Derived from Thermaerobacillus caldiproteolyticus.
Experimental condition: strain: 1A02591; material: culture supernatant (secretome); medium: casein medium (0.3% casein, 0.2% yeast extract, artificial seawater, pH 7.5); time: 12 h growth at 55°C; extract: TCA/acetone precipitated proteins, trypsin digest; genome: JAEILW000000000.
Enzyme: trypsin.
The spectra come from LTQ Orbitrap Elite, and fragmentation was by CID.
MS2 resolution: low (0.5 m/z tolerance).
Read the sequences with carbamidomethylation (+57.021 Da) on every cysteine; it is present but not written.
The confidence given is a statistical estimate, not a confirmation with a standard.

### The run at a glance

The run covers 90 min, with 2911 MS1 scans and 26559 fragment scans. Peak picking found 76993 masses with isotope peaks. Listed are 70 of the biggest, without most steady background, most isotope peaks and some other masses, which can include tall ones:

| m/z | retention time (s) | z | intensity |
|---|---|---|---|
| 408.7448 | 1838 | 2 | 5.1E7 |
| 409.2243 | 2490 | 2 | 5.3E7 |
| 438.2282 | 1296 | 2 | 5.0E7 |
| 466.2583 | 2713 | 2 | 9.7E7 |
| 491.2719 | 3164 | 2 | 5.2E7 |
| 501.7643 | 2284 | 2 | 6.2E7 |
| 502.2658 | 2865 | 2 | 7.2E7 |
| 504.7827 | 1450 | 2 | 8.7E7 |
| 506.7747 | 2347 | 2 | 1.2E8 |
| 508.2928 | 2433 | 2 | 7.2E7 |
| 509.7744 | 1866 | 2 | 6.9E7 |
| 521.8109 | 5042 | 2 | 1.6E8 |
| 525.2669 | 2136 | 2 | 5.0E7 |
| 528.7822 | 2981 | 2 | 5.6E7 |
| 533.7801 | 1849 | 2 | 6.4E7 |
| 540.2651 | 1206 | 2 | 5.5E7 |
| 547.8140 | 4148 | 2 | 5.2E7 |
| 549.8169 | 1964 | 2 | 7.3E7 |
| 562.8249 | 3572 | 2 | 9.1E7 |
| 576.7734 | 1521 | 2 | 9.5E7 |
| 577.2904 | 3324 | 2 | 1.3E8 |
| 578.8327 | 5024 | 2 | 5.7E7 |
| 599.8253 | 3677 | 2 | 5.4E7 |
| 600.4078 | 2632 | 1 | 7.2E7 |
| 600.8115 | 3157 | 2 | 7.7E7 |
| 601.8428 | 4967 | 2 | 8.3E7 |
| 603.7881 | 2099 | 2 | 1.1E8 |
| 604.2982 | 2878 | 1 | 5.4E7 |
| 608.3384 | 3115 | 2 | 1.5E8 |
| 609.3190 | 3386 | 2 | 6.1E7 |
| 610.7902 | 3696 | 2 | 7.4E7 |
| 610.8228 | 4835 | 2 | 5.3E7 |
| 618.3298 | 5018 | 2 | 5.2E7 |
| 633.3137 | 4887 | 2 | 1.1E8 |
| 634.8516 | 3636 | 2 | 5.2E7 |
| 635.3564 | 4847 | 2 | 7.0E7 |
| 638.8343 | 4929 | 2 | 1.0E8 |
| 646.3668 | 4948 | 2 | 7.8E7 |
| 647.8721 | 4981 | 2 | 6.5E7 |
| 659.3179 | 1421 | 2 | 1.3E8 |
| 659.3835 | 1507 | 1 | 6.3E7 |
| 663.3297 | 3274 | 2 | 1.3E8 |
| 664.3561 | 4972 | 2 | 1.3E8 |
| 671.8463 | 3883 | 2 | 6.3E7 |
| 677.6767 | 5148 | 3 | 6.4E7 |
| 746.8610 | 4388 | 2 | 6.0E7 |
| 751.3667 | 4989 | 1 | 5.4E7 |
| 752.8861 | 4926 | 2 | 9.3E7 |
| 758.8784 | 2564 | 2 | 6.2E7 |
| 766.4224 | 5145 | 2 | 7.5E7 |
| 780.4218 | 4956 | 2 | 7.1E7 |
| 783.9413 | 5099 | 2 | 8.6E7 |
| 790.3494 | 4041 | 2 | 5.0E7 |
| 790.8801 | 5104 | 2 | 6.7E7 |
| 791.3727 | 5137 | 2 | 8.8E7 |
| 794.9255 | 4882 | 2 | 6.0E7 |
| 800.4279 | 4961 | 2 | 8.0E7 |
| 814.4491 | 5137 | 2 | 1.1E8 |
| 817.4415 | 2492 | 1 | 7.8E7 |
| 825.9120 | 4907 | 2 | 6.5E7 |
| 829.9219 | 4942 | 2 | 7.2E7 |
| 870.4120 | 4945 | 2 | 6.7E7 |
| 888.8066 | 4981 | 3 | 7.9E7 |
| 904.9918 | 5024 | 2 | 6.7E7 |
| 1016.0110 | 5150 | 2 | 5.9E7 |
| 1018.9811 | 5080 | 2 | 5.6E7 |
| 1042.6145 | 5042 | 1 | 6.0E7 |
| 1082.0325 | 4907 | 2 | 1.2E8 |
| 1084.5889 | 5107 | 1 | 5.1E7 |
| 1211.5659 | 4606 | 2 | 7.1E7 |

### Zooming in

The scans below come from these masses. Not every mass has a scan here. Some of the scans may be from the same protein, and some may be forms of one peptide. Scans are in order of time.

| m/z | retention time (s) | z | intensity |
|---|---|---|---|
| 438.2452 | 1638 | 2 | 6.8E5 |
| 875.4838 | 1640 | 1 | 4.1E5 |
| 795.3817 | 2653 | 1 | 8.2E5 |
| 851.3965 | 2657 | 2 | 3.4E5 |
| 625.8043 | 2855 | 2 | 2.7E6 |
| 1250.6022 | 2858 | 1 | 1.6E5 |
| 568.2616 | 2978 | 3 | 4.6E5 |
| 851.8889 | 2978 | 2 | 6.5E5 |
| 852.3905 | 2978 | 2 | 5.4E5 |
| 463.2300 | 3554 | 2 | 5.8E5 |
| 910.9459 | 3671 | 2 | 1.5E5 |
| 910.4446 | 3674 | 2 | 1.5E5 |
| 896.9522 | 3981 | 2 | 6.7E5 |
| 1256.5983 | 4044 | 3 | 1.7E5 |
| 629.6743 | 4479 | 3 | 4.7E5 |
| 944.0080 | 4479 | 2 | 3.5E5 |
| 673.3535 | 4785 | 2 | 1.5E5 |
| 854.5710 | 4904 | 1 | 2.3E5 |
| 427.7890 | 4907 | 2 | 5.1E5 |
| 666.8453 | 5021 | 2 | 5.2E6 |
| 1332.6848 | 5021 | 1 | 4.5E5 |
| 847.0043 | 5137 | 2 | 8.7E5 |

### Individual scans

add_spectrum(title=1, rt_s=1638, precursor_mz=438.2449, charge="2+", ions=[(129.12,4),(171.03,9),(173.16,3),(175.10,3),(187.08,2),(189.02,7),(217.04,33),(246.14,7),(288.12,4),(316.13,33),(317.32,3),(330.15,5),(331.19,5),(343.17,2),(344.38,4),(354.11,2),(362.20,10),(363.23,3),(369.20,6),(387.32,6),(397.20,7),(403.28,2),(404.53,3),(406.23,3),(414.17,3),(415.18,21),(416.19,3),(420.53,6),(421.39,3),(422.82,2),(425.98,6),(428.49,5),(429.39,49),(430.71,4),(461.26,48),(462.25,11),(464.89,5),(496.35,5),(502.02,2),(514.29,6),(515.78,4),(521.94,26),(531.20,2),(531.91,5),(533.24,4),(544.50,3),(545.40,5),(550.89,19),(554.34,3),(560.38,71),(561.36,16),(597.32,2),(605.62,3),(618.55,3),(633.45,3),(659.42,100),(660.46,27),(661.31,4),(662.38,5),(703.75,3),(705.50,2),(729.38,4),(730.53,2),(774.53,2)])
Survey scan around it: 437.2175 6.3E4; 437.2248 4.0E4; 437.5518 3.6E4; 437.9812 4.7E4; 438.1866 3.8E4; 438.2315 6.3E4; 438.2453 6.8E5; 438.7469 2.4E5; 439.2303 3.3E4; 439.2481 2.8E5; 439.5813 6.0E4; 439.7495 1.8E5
Interpreted peaks: 129.12 [y1-H2O] | 189.02 [a2] | 217.04 [b2] | 288.12 [a3] | 316.13 [b3] | 362.20 [y3] | 363.23 [y3 13C] | 397.20 [b4-H2O] | 415.18 [b4] | 416.19 [b4 13C] | 429.39 [prec-H2O²⁺] | 461.26 [y4] | 462.25 [y4 13C] | 496.35 [b5-H2O] | 514.29 [b5] | 560.38 [y5] | 561.36 [y5 13C] | 659.42 [y6] | 660.46 [y6 13C] | 729.38 [b7] | 730.53 [b7 13C]
Top candidate: TDVVVNTK (confidence 0.99)
From: Beta sliding clamp (HNR31_001099, A0A7W0BZP6, Thermaerobacillus caldiproteolyticus)

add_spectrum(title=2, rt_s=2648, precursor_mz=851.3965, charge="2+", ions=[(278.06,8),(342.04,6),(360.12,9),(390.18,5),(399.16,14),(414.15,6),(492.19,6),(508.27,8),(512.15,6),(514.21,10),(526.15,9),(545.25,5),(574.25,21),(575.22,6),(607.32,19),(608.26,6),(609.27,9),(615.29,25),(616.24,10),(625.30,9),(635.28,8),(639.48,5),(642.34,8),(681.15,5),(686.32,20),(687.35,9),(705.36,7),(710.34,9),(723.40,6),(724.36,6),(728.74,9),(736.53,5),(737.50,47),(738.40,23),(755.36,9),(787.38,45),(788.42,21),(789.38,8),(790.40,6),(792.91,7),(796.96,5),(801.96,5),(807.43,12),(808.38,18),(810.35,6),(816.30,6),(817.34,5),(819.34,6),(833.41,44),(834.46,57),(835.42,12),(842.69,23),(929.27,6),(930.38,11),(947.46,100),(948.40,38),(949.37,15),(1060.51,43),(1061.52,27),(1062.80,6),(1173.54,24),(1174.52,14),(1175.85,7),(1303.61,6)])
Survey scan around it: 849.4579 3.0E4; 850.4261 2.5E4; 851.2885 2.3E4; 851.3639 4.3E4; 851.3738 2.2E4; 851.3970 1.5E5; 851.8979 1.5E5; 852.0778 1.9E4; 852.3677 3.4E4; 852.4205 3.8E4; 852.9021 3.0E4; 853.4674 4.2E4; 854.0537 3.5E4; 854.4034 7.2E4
Interpreted peaks: 399.16 [y3] | 512.15 [b5-NH3] | 514.21 [y4] | 615.29 [y5] | 616.24 [y5 13C] | 625.30 [b6-NH3] | 642.34 [b6] | 686.32 [y6] | 687.35 [y6 13C] | 737.50 [y13²⁺] | 755.36 [b7] | 787.38 [y7] | 788.42 [y7 13C] | 801.96 [y14²⁺] | 842.69 [prec-H2O²⁺] | 930.38 [y8-NH3] | 947.46 [y8] | 948.40 [y8 13C] | 1060.51 [y9] | 1061.52 [y9 13C] | 1173.54 [y10] | 1174.52 [y10 13C] | 1303.61 [b12]
Top candidate: VENGELICTATDSHR (confidence 0.99)
From: Beta sliding clamp (HNR31_001099, A0A7W0BZP6, Thermaerobacillus caldiproteolyticus)

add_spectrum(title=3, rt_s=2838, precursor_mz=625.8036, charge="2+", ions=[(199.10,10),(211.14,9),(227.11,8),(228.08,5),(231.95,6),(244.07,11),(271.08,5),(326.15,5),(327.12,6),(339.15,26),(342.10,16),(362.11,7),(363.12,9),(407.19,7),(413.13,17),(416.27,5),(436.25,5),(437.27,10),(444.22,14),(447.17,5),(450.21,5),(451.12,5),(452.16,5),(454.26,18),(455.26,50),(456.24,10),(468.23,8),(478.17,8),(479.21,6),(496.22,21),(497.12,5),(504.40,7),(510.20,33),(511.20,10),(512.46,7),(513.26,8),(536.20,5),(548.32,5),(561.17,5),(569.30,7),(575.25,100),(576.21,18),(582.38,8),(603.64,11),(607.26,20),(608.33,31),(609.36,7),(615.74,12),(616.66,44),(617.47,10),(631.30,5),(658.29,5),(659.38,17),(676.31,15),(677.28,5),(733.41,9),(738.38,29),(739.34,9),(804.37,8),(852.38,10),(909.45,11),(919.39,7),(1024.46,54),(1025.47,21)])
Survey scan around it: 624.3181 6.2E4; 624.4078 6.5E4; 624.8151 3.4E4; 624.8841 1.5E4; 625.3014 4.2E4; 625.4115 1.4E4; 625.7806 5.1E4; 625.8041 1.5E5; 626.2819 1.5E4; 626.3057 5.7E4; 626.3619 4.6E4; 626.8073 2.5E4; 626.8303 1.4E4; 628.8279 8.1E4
Interpreted peaks: 199.10 [a2] | 227.11 [b2] | 244.07 [y2-H2O] | 342.10 [b3] | 363.12 [y3] | 455.26 [y8²⁺] | 478.17 [y4] | 496.22 [b5-NH3] | 497.12 [b5-NH3 13C] | 513.26 [b5] | 569.30 [y10²⁺] | 575.25 [y5] | 576.21 [y5 13C] | 616.66 [prec-H2O²⁺] | 658.29 [b6-H2O] | 659.38 [b6-NH3] | 676.31 [b6] | 677.28 [b6 13C] | 738.38 [y6] | 739.34 [y6 13C] | 852.38 [y7] | 909.45 [y8] | 1024.46 [y9] | 1025.47 [y9 13C]
Top candidate: LLDGNYPDTSR (confidence 0.99)
From: Beta sliding clamp (HNR31_001099, A0A7W0BZP6, Thermaerobacillus caldiproteolyticus)

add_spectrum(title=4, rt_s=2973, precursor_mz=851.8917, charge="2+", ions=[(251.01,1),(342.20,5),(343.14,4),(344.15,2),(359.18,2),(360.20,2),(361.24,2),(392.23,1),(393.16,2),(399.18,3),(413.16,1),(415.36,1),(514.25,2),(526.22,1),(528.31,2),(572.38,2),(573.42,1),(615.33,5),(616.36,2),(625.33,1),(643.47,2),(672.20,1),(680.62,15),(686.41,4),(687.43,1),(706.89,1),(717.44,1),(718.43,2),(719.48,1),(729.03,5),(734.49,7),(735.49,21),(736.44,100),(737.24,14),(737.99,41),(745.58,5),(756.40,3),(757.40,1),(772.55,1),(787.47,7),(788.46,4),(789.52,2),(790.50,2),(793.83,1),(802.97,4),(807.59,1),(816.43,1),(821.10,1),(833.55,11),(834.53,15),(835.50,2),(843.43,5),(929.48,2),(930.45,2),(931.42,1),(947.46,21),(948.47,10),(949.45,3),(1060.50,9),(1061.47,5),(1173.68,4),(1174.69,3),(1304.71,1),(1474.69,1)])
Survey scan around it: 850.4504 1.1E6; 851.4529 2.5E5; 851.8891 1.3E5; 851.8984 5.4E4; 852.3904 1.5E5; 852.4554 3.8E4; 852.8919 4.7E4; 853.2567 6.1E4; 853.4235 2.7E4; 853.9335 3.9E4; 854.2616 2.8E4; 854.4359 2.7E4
Compared with scan 2, the neutral mass is about 0.99 Da heavier. The peaks in common include that scan's y3, y4, y6, y7, y8, y9, y10 and y13²⁺.
Interpreted peaks: 344.15 [b3] | 399.18 [y3] | 514.25 [y4] | 680.62 [y12²⁺] | 686.41 [y6] | 687.43 [y6 13C] | 729.03 [y13-H2O²⁺] | 737.99 [y13²⁺] | 756.40 [b7] | 757.40 [b7 13C] | 787.47 [y7] | 788.46 [y7 13C] | 947.46 [y8] | 948.47 [y8 13C] | 1060.50 [y9] | 1061.47 [y9 13C] | 1173.68 [y10] | 1174.69 [y10 13C]
Top candidate: VEN[Deamidated]GELICTATDSHR (confidence 0.90)
From: Beta sliding clamp (HNR31_001099, A0A7W0BZP6, Thermaerobacillus caldiproteolyticus)

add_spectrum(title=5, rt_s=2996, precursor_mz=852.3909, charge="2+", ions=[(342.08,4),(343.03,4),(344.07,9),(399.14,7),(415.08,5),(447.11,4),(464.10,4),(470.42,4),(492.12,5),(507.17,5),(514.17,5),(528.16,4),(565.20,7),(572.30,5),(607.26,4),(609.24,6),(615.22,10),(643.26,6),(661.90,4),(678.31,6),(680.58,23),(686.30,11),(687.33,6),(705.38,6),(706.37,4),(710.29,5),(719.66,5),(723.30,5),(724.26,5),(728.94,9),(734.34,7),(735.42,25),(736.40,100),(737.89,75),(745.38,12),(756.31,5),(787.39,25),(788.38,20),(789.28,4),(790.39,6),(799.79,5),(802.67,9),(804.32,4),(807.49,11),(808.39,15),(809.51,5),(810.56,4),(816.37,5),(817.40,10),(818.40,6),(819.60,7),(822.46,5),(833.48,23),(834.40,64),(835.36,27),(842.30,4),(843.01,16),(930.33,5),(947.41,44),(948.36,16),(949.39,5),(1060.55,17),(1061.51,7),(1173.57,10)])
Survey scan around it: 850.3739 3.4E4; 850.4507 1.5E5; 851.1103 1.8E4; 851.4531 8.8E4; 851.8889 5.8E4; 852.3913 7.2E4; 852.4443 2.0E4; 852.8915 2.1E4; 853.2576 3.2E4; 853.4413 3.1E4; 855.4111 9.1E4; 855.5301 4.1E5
Interpreted peaks: 344.07 [b3] | 399.14 [y3] | 514.17 [y4] | 615.22 [y5] | 643.26 [b6] | 680.58 [y12²⁺] | 686.30 [y6] | 687.33 [y6 13C] | 728.94 [y13-H2O²⁺] | 737.89 [y13²⁺] | 756.31 [b7] | 787.39 [y7] | 802.67 [y14²⁺] | 843.01 [prec-H2O²⁺] | 930.33 [y8-NH3] | 947.41 [y8] | 948.36 [y8 13C] | 1060.55 [y9] | 1061.51 [y9 13C] | 1173.57 [y10]
Top candidate: VEN[Deamidated]GELICTATDSHR with an M+1 precursor (confidence 0.90)
From: Beta sliding clamp (HNR31_001099, A0A7W0BZP6, Thermaerobacillus caldiproteolyticus)

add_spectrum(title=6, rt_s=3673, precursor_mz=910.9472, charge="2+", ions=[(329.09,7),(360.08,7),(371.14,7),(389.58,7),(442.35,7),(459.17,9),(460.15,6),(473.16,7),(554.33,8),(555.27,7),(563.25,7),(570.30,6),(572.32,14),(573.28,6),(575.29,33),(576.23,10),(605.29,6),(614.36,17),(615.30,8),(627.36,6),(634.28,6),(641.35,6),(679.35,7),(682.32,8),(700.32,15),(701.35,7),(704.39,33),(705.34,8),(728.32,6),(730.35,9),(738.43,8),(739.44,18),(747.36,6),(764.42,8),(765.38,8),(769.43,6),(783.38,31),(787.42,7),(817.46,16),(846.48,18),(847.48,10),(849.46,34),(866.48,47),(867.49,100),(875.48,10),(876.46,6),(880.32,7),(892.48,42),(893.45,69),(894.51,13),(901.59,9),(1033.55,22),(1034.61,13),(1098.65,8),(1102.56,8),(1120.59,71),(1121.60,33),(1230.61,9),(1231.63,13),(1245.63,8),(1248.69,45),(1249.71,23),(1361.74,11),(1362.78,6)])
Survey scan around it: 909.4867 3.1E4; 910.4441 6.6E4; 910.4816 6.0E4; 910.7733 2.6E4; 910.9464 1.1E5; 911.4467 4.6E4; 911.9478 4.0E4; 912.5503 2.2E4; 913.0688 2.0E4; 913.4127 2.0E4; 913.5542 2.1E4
Interpreted peaks: 459.17 [b4] | 554.33 [b5-H2O] | 572.32 [b5] | 573.28 [b5 13C] | 575.29 [y5] | 576.23 [y5 13C] | 682.32 [b6-H2O] | 700.32 [b6] | 701.35 [b6 13C] | 704.39 [y6] | 705.34 [y6 13C] | 769.43 [b7-H2O] | 787.42 [b7] | 817.46 [y7] | 901.59 [prec-H2O²⁺] | 1033.55 [y9] | 1034.61 [y9 13C] | 1098.65 [b10-H2O] | 1102.56 [y10-H2O] | 1120.59 [y10] | 1121.60 [y10 13C] | 1230.61 [y11-H2O] | 1231.63 [y11-NH3] | 1245.63 [b11] | 1248.69 [y11] | 1249.71 [y11 13C] | 1361.74 [y12] | 1362.78 [y12 13C]
Top candidate: VTEEIQSESIEGEELK with an M+1 precursor (confidence 0.99)
From: Beta sliding clamp (HNR31_001099, A0A7W0BZP6, Thermaerobacillus caldiproteolyticus)

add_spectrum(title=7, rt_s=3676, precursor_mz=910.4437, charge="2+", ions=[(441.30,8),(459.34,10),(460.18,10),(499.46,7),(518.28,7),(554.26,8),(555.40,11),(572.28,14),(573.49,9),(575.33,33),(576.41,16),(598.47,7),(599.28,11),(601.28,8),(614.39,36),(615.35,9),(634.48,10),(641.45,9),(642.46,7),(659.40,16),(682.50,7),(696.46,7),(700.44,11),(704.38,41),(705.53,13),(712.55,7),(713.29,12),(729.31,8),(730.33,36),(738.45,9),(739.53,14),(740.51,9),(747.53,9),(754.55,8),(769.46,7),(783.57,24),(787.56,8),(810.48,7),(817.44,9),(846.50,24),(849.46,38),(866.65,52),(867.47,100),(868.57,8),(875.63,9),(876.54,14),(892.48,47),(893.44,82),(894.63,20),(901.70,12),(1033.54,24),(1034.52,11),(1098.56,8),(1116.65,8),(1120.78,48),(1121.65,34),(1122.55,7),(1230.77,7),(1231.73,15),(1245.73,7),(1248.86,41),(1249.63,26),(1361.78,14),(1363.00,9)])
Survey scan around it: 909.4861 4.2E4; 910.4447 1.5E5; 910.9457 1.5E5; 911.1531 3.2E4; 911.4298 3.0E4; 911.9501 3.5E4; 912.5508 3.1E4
Interpreted peaks: 441.30 [b4-H2O] | 459.34 [b4] | 518.28 [y4] | 554.26 [b5-H2O] | 572.28 [b5] | 575.33 [y5] | 576.41 [y5 13C] | 682.50 [b6-H2O] | 700.44 [b6] | 704.38 [y6] | 705.53 [y6 13C] | 769.46 [b7-H2O] | 787.56 [b7] | 810.48 [y14²⁺] | 817.44 [y7] | 901.70 [prec-H2O²⁺] | 1033.54 [y9] | 1034.52 [y9 13C] | 1098.56 [b10-H2O] | 1116.65 [b10] | 1245.73 [b11] | 1361.78 [y12]
Top candidate: VTEEIQSESIEGEELK (confidence 0.99)
From: Beta sliding clamp (HNR31_001099, A0A7W0BZP6, Thermaerobacillus caldiproteolyticus)

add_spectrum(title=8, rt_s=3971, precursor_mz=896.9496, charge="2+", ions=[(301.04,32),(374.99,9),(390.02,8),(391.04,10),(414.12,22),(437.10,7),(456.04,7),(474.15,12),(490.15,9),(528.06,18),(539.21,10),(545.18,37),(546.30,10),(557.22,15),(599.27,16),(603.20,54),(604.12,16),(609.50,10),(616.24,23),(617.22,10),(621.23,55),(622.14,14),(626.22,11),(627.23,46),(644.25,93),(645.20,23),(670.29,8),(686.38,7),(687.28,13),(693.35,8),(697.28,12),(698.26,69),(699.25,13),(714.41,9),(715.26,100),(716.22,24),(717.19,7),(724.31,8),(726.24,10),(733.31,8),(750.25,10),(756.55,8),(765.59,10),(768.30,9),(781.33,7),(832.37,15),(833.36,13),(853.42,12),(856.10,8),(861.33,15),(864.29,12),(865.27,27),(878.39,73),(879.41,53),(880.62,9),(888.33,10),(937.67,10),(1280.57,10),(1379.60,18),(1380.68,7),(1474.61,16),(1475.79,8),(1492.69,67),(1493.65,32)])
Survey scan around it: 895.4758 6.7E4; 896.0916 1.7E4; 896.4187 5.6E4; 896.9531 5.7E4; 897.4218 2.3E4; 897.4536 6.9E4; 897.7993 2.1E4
Interpreted peaks: no assignments
Top candidate: none found

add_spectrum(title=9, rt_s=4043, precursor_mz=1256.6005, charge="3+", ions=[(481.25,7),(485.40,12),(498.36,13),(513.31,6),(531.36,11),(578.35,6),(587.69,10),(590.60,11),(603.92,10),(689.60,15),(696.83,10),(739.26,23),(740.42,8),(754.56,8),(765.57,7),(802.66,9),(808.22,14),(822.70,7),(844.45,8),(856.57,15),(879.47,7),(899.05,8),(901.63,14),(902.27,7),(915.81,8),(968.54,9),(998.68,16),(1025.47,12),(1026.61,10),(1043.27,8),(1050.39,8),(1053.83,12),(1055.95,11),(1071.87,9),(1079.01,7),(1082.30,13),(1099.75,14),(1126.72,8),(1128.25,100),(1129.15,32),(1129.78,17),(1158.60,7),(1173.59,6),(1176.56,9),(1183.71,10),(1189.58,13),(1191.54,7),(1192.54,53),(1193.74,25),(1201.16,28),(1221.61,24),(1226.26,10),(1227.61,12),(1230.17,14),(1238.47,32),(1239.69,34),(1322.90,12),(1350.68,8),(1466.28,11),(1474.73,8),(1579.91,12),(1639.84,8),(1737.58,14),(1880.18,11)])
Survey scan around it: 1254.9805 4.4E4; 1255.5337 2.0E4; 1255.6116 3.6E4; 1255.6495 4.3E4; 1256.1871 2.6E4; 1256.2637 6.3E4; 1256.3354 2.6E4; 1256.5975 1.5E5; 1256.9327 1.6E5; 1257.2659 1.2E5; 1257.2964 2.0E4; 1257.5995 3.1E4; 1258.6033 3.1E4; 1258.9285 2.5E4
Interpreted peaks: no assignments
Top candidate: no reliable match

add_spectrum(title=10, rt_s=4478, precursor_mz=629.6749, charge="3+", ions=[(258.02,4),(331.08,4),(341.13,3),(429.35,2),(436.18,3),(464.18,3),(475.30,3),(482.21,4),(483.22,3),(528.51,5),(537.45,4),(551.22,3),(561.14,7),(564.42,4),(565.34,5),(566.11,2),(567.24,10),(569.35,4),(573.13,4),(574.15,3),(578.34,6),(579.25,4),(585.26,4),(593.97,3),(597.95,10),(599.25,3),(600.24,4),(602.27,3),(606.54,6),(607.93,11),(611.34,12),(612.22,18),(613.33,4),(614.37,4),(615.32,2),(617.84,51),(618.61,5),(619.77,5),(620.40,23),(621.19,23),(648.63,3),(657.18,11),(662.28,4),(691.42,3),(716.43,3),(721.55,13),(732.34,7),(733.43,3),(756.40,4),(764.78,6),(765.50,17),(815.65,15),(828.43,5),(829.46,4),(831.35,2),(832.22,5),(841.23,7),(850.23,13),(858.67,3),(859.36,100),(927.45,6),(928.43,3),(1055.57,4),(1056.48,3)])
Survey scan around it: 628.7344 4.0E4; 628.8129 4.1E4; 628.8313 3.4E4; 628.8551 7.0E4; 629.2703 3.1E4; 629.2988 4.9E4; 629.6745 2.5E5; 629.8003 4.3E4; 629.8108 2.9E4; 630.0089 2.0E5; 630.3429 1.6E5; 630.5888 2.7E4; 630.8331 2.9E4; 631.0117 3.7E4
Interpreted peaks: 258.02 [b3] | 341.13 [b4-H2O] | 475.30 [y3] | 528.51 [y9²⁺] | 567.24 [y15-H2O³⁺] | 578.34 [b11²⁺] | 657.18 [y11²⁺ or b13²⁺] | 721.55 [y12²⁺] | 732.34 [y6] | 733.43 [y6 13C] | 815.65 [y14²⁺] | 850.23 [y15-H2O²⁺] | 859.36 [y15²⁺] | 1055.57 [y9] | 1056.48 [y9 13C]
Top candidate: AVSTSETRPILTGVNWR (confidence 0.99)
From: Beta sliding clamp (HNR31_001099, A0A7W0BZP6, Thermaerobacillus caldiproteolyticus)

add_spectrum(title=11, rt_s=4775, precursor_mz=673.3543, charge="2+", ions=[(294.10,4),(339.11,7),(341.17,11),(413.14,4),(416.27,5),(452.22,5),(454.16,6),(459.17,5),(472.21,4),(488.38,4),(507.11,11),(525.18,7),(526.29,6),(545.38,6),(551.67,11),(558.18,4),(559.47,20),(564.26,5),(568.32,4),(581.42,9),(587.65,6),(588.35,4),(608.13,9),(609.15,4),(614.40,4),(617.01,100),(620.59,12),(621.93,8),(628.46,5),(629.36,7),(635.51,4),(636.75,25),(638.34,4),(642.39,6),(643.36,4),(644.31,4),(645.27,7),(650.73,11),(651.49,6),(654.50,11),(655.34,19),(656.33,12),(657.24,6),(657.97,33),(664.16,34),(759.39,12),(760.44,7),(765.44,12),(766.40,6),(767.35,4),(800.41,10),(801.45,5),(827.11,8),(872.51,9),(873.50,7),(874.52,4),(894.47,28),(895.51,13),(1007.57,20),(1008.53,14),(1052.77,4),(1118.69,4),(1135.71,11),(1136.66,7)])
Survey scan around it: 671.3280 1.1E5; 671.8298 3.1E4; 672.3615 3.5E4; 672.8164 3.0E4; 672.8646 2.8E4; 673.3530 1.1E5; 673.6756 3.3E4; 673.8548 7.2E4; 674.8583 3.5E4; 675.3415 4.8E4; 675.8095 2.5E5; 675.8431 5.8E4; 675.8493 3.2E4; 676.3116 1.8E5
Interpreted peaks: 294.10 [y2] | 339.11 [b3] | 452.22 [b4] | 559.47 [y9-H2O²⁺] | 564.26 [b5-NH3] | 568.32 [y9²⁺] | 581.42 [b5] | 617.01 [y10²⁺] | 664.16 [prec-H2O²⁺] | 765.44 [y6] | 766.40 [y6 13C] | 894.47 [y7] | 895.51 [y7 13C] | 1007.57 [y8] | 1008.53 [y8 13C] | 1118.69 [y9-NH3] | 1135.71 [y9] | 1136.66 [y9 13C]
Top candidate: LPQIEEENVFK (confidence 0.99)
From: Beta sliding clamp (HNR31_001099, A0A7W0BZP6, Thermaerobacillus caldiproteolyticus)

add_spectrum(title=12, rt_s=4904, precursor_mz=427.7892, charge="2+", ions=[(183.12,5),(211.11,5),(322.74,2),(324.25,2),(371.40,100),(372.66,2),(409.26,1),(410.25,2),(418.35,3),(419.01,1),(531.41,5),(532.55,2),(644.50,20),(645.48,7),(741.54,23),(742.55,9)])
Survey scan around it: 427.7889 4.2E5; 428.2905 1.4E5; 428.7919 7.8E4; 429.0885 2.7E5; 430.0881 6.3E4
Interpreted peaks: 183.12 [a2] | 211.11 [b2] | 324.25 [b3] | 371.40 [y7²⁺] | 418.35 [y4] | 531.41 [y5] | 532.55 [y5 13C] | 644.50 [y6] | 645.48 [y6 13C] | 741.54 [y7] | 742.55 [y7 13C]
Top candidate: IPILTGIK (confidence 0.99)
From: Beta sliding clamp (HNR31_001099, A0A7W0BZP6, Thermaerobacillus caldiproteolyticus)

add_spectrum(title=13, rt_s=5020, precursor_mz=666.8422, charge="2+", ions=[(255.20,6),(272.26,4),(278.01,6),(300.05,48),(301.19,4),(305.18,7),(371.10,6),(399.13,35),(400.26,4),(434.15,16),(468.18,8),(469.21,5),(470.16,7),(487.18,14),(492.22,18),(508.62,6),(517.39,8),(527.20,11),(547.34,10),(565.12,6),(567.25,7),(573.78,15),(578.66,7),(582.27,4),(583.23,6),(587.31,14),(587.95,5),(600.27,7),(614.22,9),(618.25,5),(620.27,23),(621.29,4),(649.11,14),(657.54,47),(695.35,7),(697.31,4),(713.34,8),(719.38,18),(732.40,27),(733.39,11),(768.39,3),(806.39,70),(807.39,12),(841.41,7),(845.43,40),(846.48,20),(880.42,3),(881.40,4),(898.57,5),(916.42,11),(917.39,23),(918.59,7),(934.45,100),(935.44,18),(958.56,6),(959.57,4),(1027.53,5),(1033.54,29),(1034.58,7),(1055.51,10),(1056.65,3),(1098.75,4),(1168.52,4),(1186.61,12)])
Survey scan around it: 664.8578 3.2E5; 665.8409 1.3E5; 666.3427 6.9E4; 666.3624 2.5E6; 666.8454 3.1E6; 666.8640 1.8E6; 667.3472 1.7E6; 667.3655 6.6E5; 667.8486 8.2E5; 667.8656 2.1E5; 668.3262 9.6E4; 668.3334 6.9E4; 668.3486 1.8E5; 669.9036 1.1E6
Interpreted peaks: 272.26 [a3] | 278.01 [y2] | 300.05 [b3] | 399.13 [b4] | 400.26 [b4 13C] | 492.22 [y4] | 517.39 [y9²⁺] | 527.20 [b5] | 573.78 [y10²⁺] | 614.22 [b6] | 620.27 [y5] | 621.29 [y5 13C] | 657.54 [prec-H2O²⁺] | 695.35 [b7-H2O] | 713.34 [b7] | 719.38 [y6] | 806.39 [y7] | 807.39 [y7 13C] | 841.41 [b8] | 916.42 [y8-H2O] | 917.39 [y8-NH3] | 918.59 [y8-NH3 13C] | 934.45 [y8] | 935.44 [y8 13C] | 1027.53 [a10] | 1033.54 [y9] | 1034.58 [y9 13C] | 1055.51 [b10] | 1056.65 [b10 13C] | 1168.52 [b11-H2O] | 1186.61 [b11]
Top candidate: DALVQSVQDVMK (confidence 0.99)
From: Beta sliding clamp (HNR31_001099, A0A7W0BZP6, Thermaerobacillus caldiproteolyticus)

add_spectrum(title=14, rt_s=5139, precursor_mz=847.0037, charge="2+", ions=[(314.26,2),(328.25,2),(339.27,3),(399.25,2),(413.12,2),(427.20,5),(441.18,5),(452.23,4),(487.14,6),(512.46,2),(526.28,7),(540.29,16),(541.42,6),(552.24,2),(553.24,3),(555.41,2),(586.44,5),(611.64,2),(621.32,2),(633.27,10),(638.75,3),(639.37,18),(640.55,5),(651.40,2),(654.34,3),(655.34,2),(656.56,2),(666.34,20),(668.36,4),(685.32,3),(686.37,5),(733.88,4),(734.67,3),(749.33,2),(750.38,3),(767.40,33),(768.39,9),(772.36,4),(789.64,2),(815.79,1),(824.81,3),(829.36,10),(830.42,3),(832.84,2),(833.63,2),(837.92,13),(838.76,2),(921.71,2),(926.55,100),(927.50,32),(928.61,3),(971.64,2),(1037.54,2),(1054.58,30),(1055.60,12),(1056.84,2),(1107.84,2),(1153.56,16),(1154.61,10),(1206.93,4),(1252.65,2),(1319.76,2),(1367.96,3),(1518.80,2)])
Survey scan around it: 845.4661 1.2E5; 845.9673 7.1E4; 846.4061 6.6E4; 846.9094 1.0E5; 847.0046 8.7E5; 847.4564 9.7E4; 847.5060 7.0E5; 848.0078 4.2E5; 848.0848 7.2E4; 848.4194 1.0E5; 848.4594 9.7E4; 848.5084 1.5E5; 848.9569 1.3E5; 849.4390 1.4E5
Interpreted peaks: 441.18 [b4] | 487.14 [y4] | 540.29 [b5] | 541.42 [b5 13C] | 586.44 [y5] | 639.37 [b6] | 640.55 [b6 13C] | 668.36 [y6-NH3] | 685.32 [y6] | 733.88 [y14²⁺] | 749.33 [b7-H2O] | 750.38 [b7-NH3] | 767.40 [b7] | 768.39 [b7 13C] | 772.36 [y7] | 829.36 [y8] | 830.42 [y8 13C] | 837.92 [prec-H2O²⁺] | 921.71 [b9] | 926.55 [y9] | 927.50 [y9 13C] | 1054.58 [y10] | 1055.60 [y10 13C] | 1153.56 [y11] | 1154.61 [y11 13C] | 1319.76 [b13] | 1518.80 [b15]
Top candidate: IIVDVVQPGSVVLQAR (confidence 0.99)
From: Beta sliding clamp (HNR31_001099, A0A7W0BZP6, Thermaerobacillus caldiproteolyticus)

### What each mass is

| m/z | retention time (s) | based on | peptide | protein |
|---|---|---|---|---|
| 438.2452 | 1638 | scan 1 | TDVVVNTK | Beta sliding clamp (A0A7W0BZP6) |
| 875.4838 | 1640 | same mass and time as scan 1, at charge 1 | TDVVVNTK | Beta sliding clamp (A0A7W0BZP6) |
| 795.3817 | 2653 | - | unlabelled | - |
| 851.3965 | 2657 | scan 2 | VENGELICTATDSHR | Beta sliding clamp (A0A7W0BZP6) |
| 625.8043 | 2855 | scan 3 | LLDGNYPDTSR | Beta sliding clamp (A0A7W0BZP6) |
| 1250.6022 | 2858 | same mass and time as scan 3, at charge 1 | LLDGNYPDTSR | Beta sliding clamp (A0A7W0BZP6) |
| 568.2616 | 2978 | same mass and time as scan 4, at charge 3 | VEN[Deamidated]GELICTATDSHR | Beta sliding clamp (A0A7W0BZP6) |
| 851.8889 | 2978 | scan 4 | VEN[Deamidated]GELICTATDSHR | Beta sliding clamp (A0A7W0BZP6) |
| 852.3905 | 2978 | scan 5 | VEN[Deamidated]GELICTATDSHR with an M+1 precursor | Beta sliding clamp (A0A7W0BZP6) |
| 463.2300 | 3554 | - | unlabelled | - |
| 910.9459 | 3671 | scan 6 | VTEEIQSESIEGEELK with an M+1 precursor | Beta sliding clamp (A0A7W0BZP6) |
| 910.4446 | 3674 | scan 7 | VTEEIQSESIEGEELK | Beta sliding clamp (A0A7W0BZP6) |
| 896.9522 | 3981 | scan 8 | unlabelled | - |
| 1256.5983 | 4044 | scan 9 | unlabelled | - |
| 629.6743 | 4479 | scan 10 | AVSTSETRPILTGVNWR | Beta sliding clamp (A0A7W0BZP6) |
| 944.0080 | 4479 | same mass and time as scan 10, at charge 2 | AVSTSETRPILTGVNWR | Beta sliding clamp (A0A7W0BZP6) |
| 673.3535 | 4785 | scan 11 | LPQIEEENVFK | Beta sliding clamp (A0A7W0BZP6) |
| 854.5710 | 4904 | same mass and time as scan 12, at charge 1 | IPILTGIK | Beta sliding clamp (A0A7W0BZP6) |
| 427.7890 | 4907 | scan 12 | IPILTGIK | Beta sliding clamp (A0A7W0BZP6) |
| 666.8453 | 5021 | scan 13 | DALVQSVQDVMK | Beta sliding clamp (A0A7W0BZP6) |
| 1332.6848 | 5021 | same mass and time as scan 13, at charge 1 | DALVQSVQDVMK | Beta sliding clamp (A0A7W0BZP6) |
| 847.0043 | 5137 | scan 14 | IIVDVVQPGSVVLQAR | Beta sliding clamp (A0A7W0BZP6) |

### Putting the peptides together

- Scans 1, 2, 3, 4, 5, 6, 7, 10, 11, 12, 13 and 14: 9 peptides of Beta sliding clamp (HNR31_001099, A0A7W0BZP6, Thermaerobacillus caldiproteolyticus). These scans cover residues 8-19, 27-34, 65-80, 126-136, 152-183, 244-254, 262-269 and 312-327 of its 378 residues.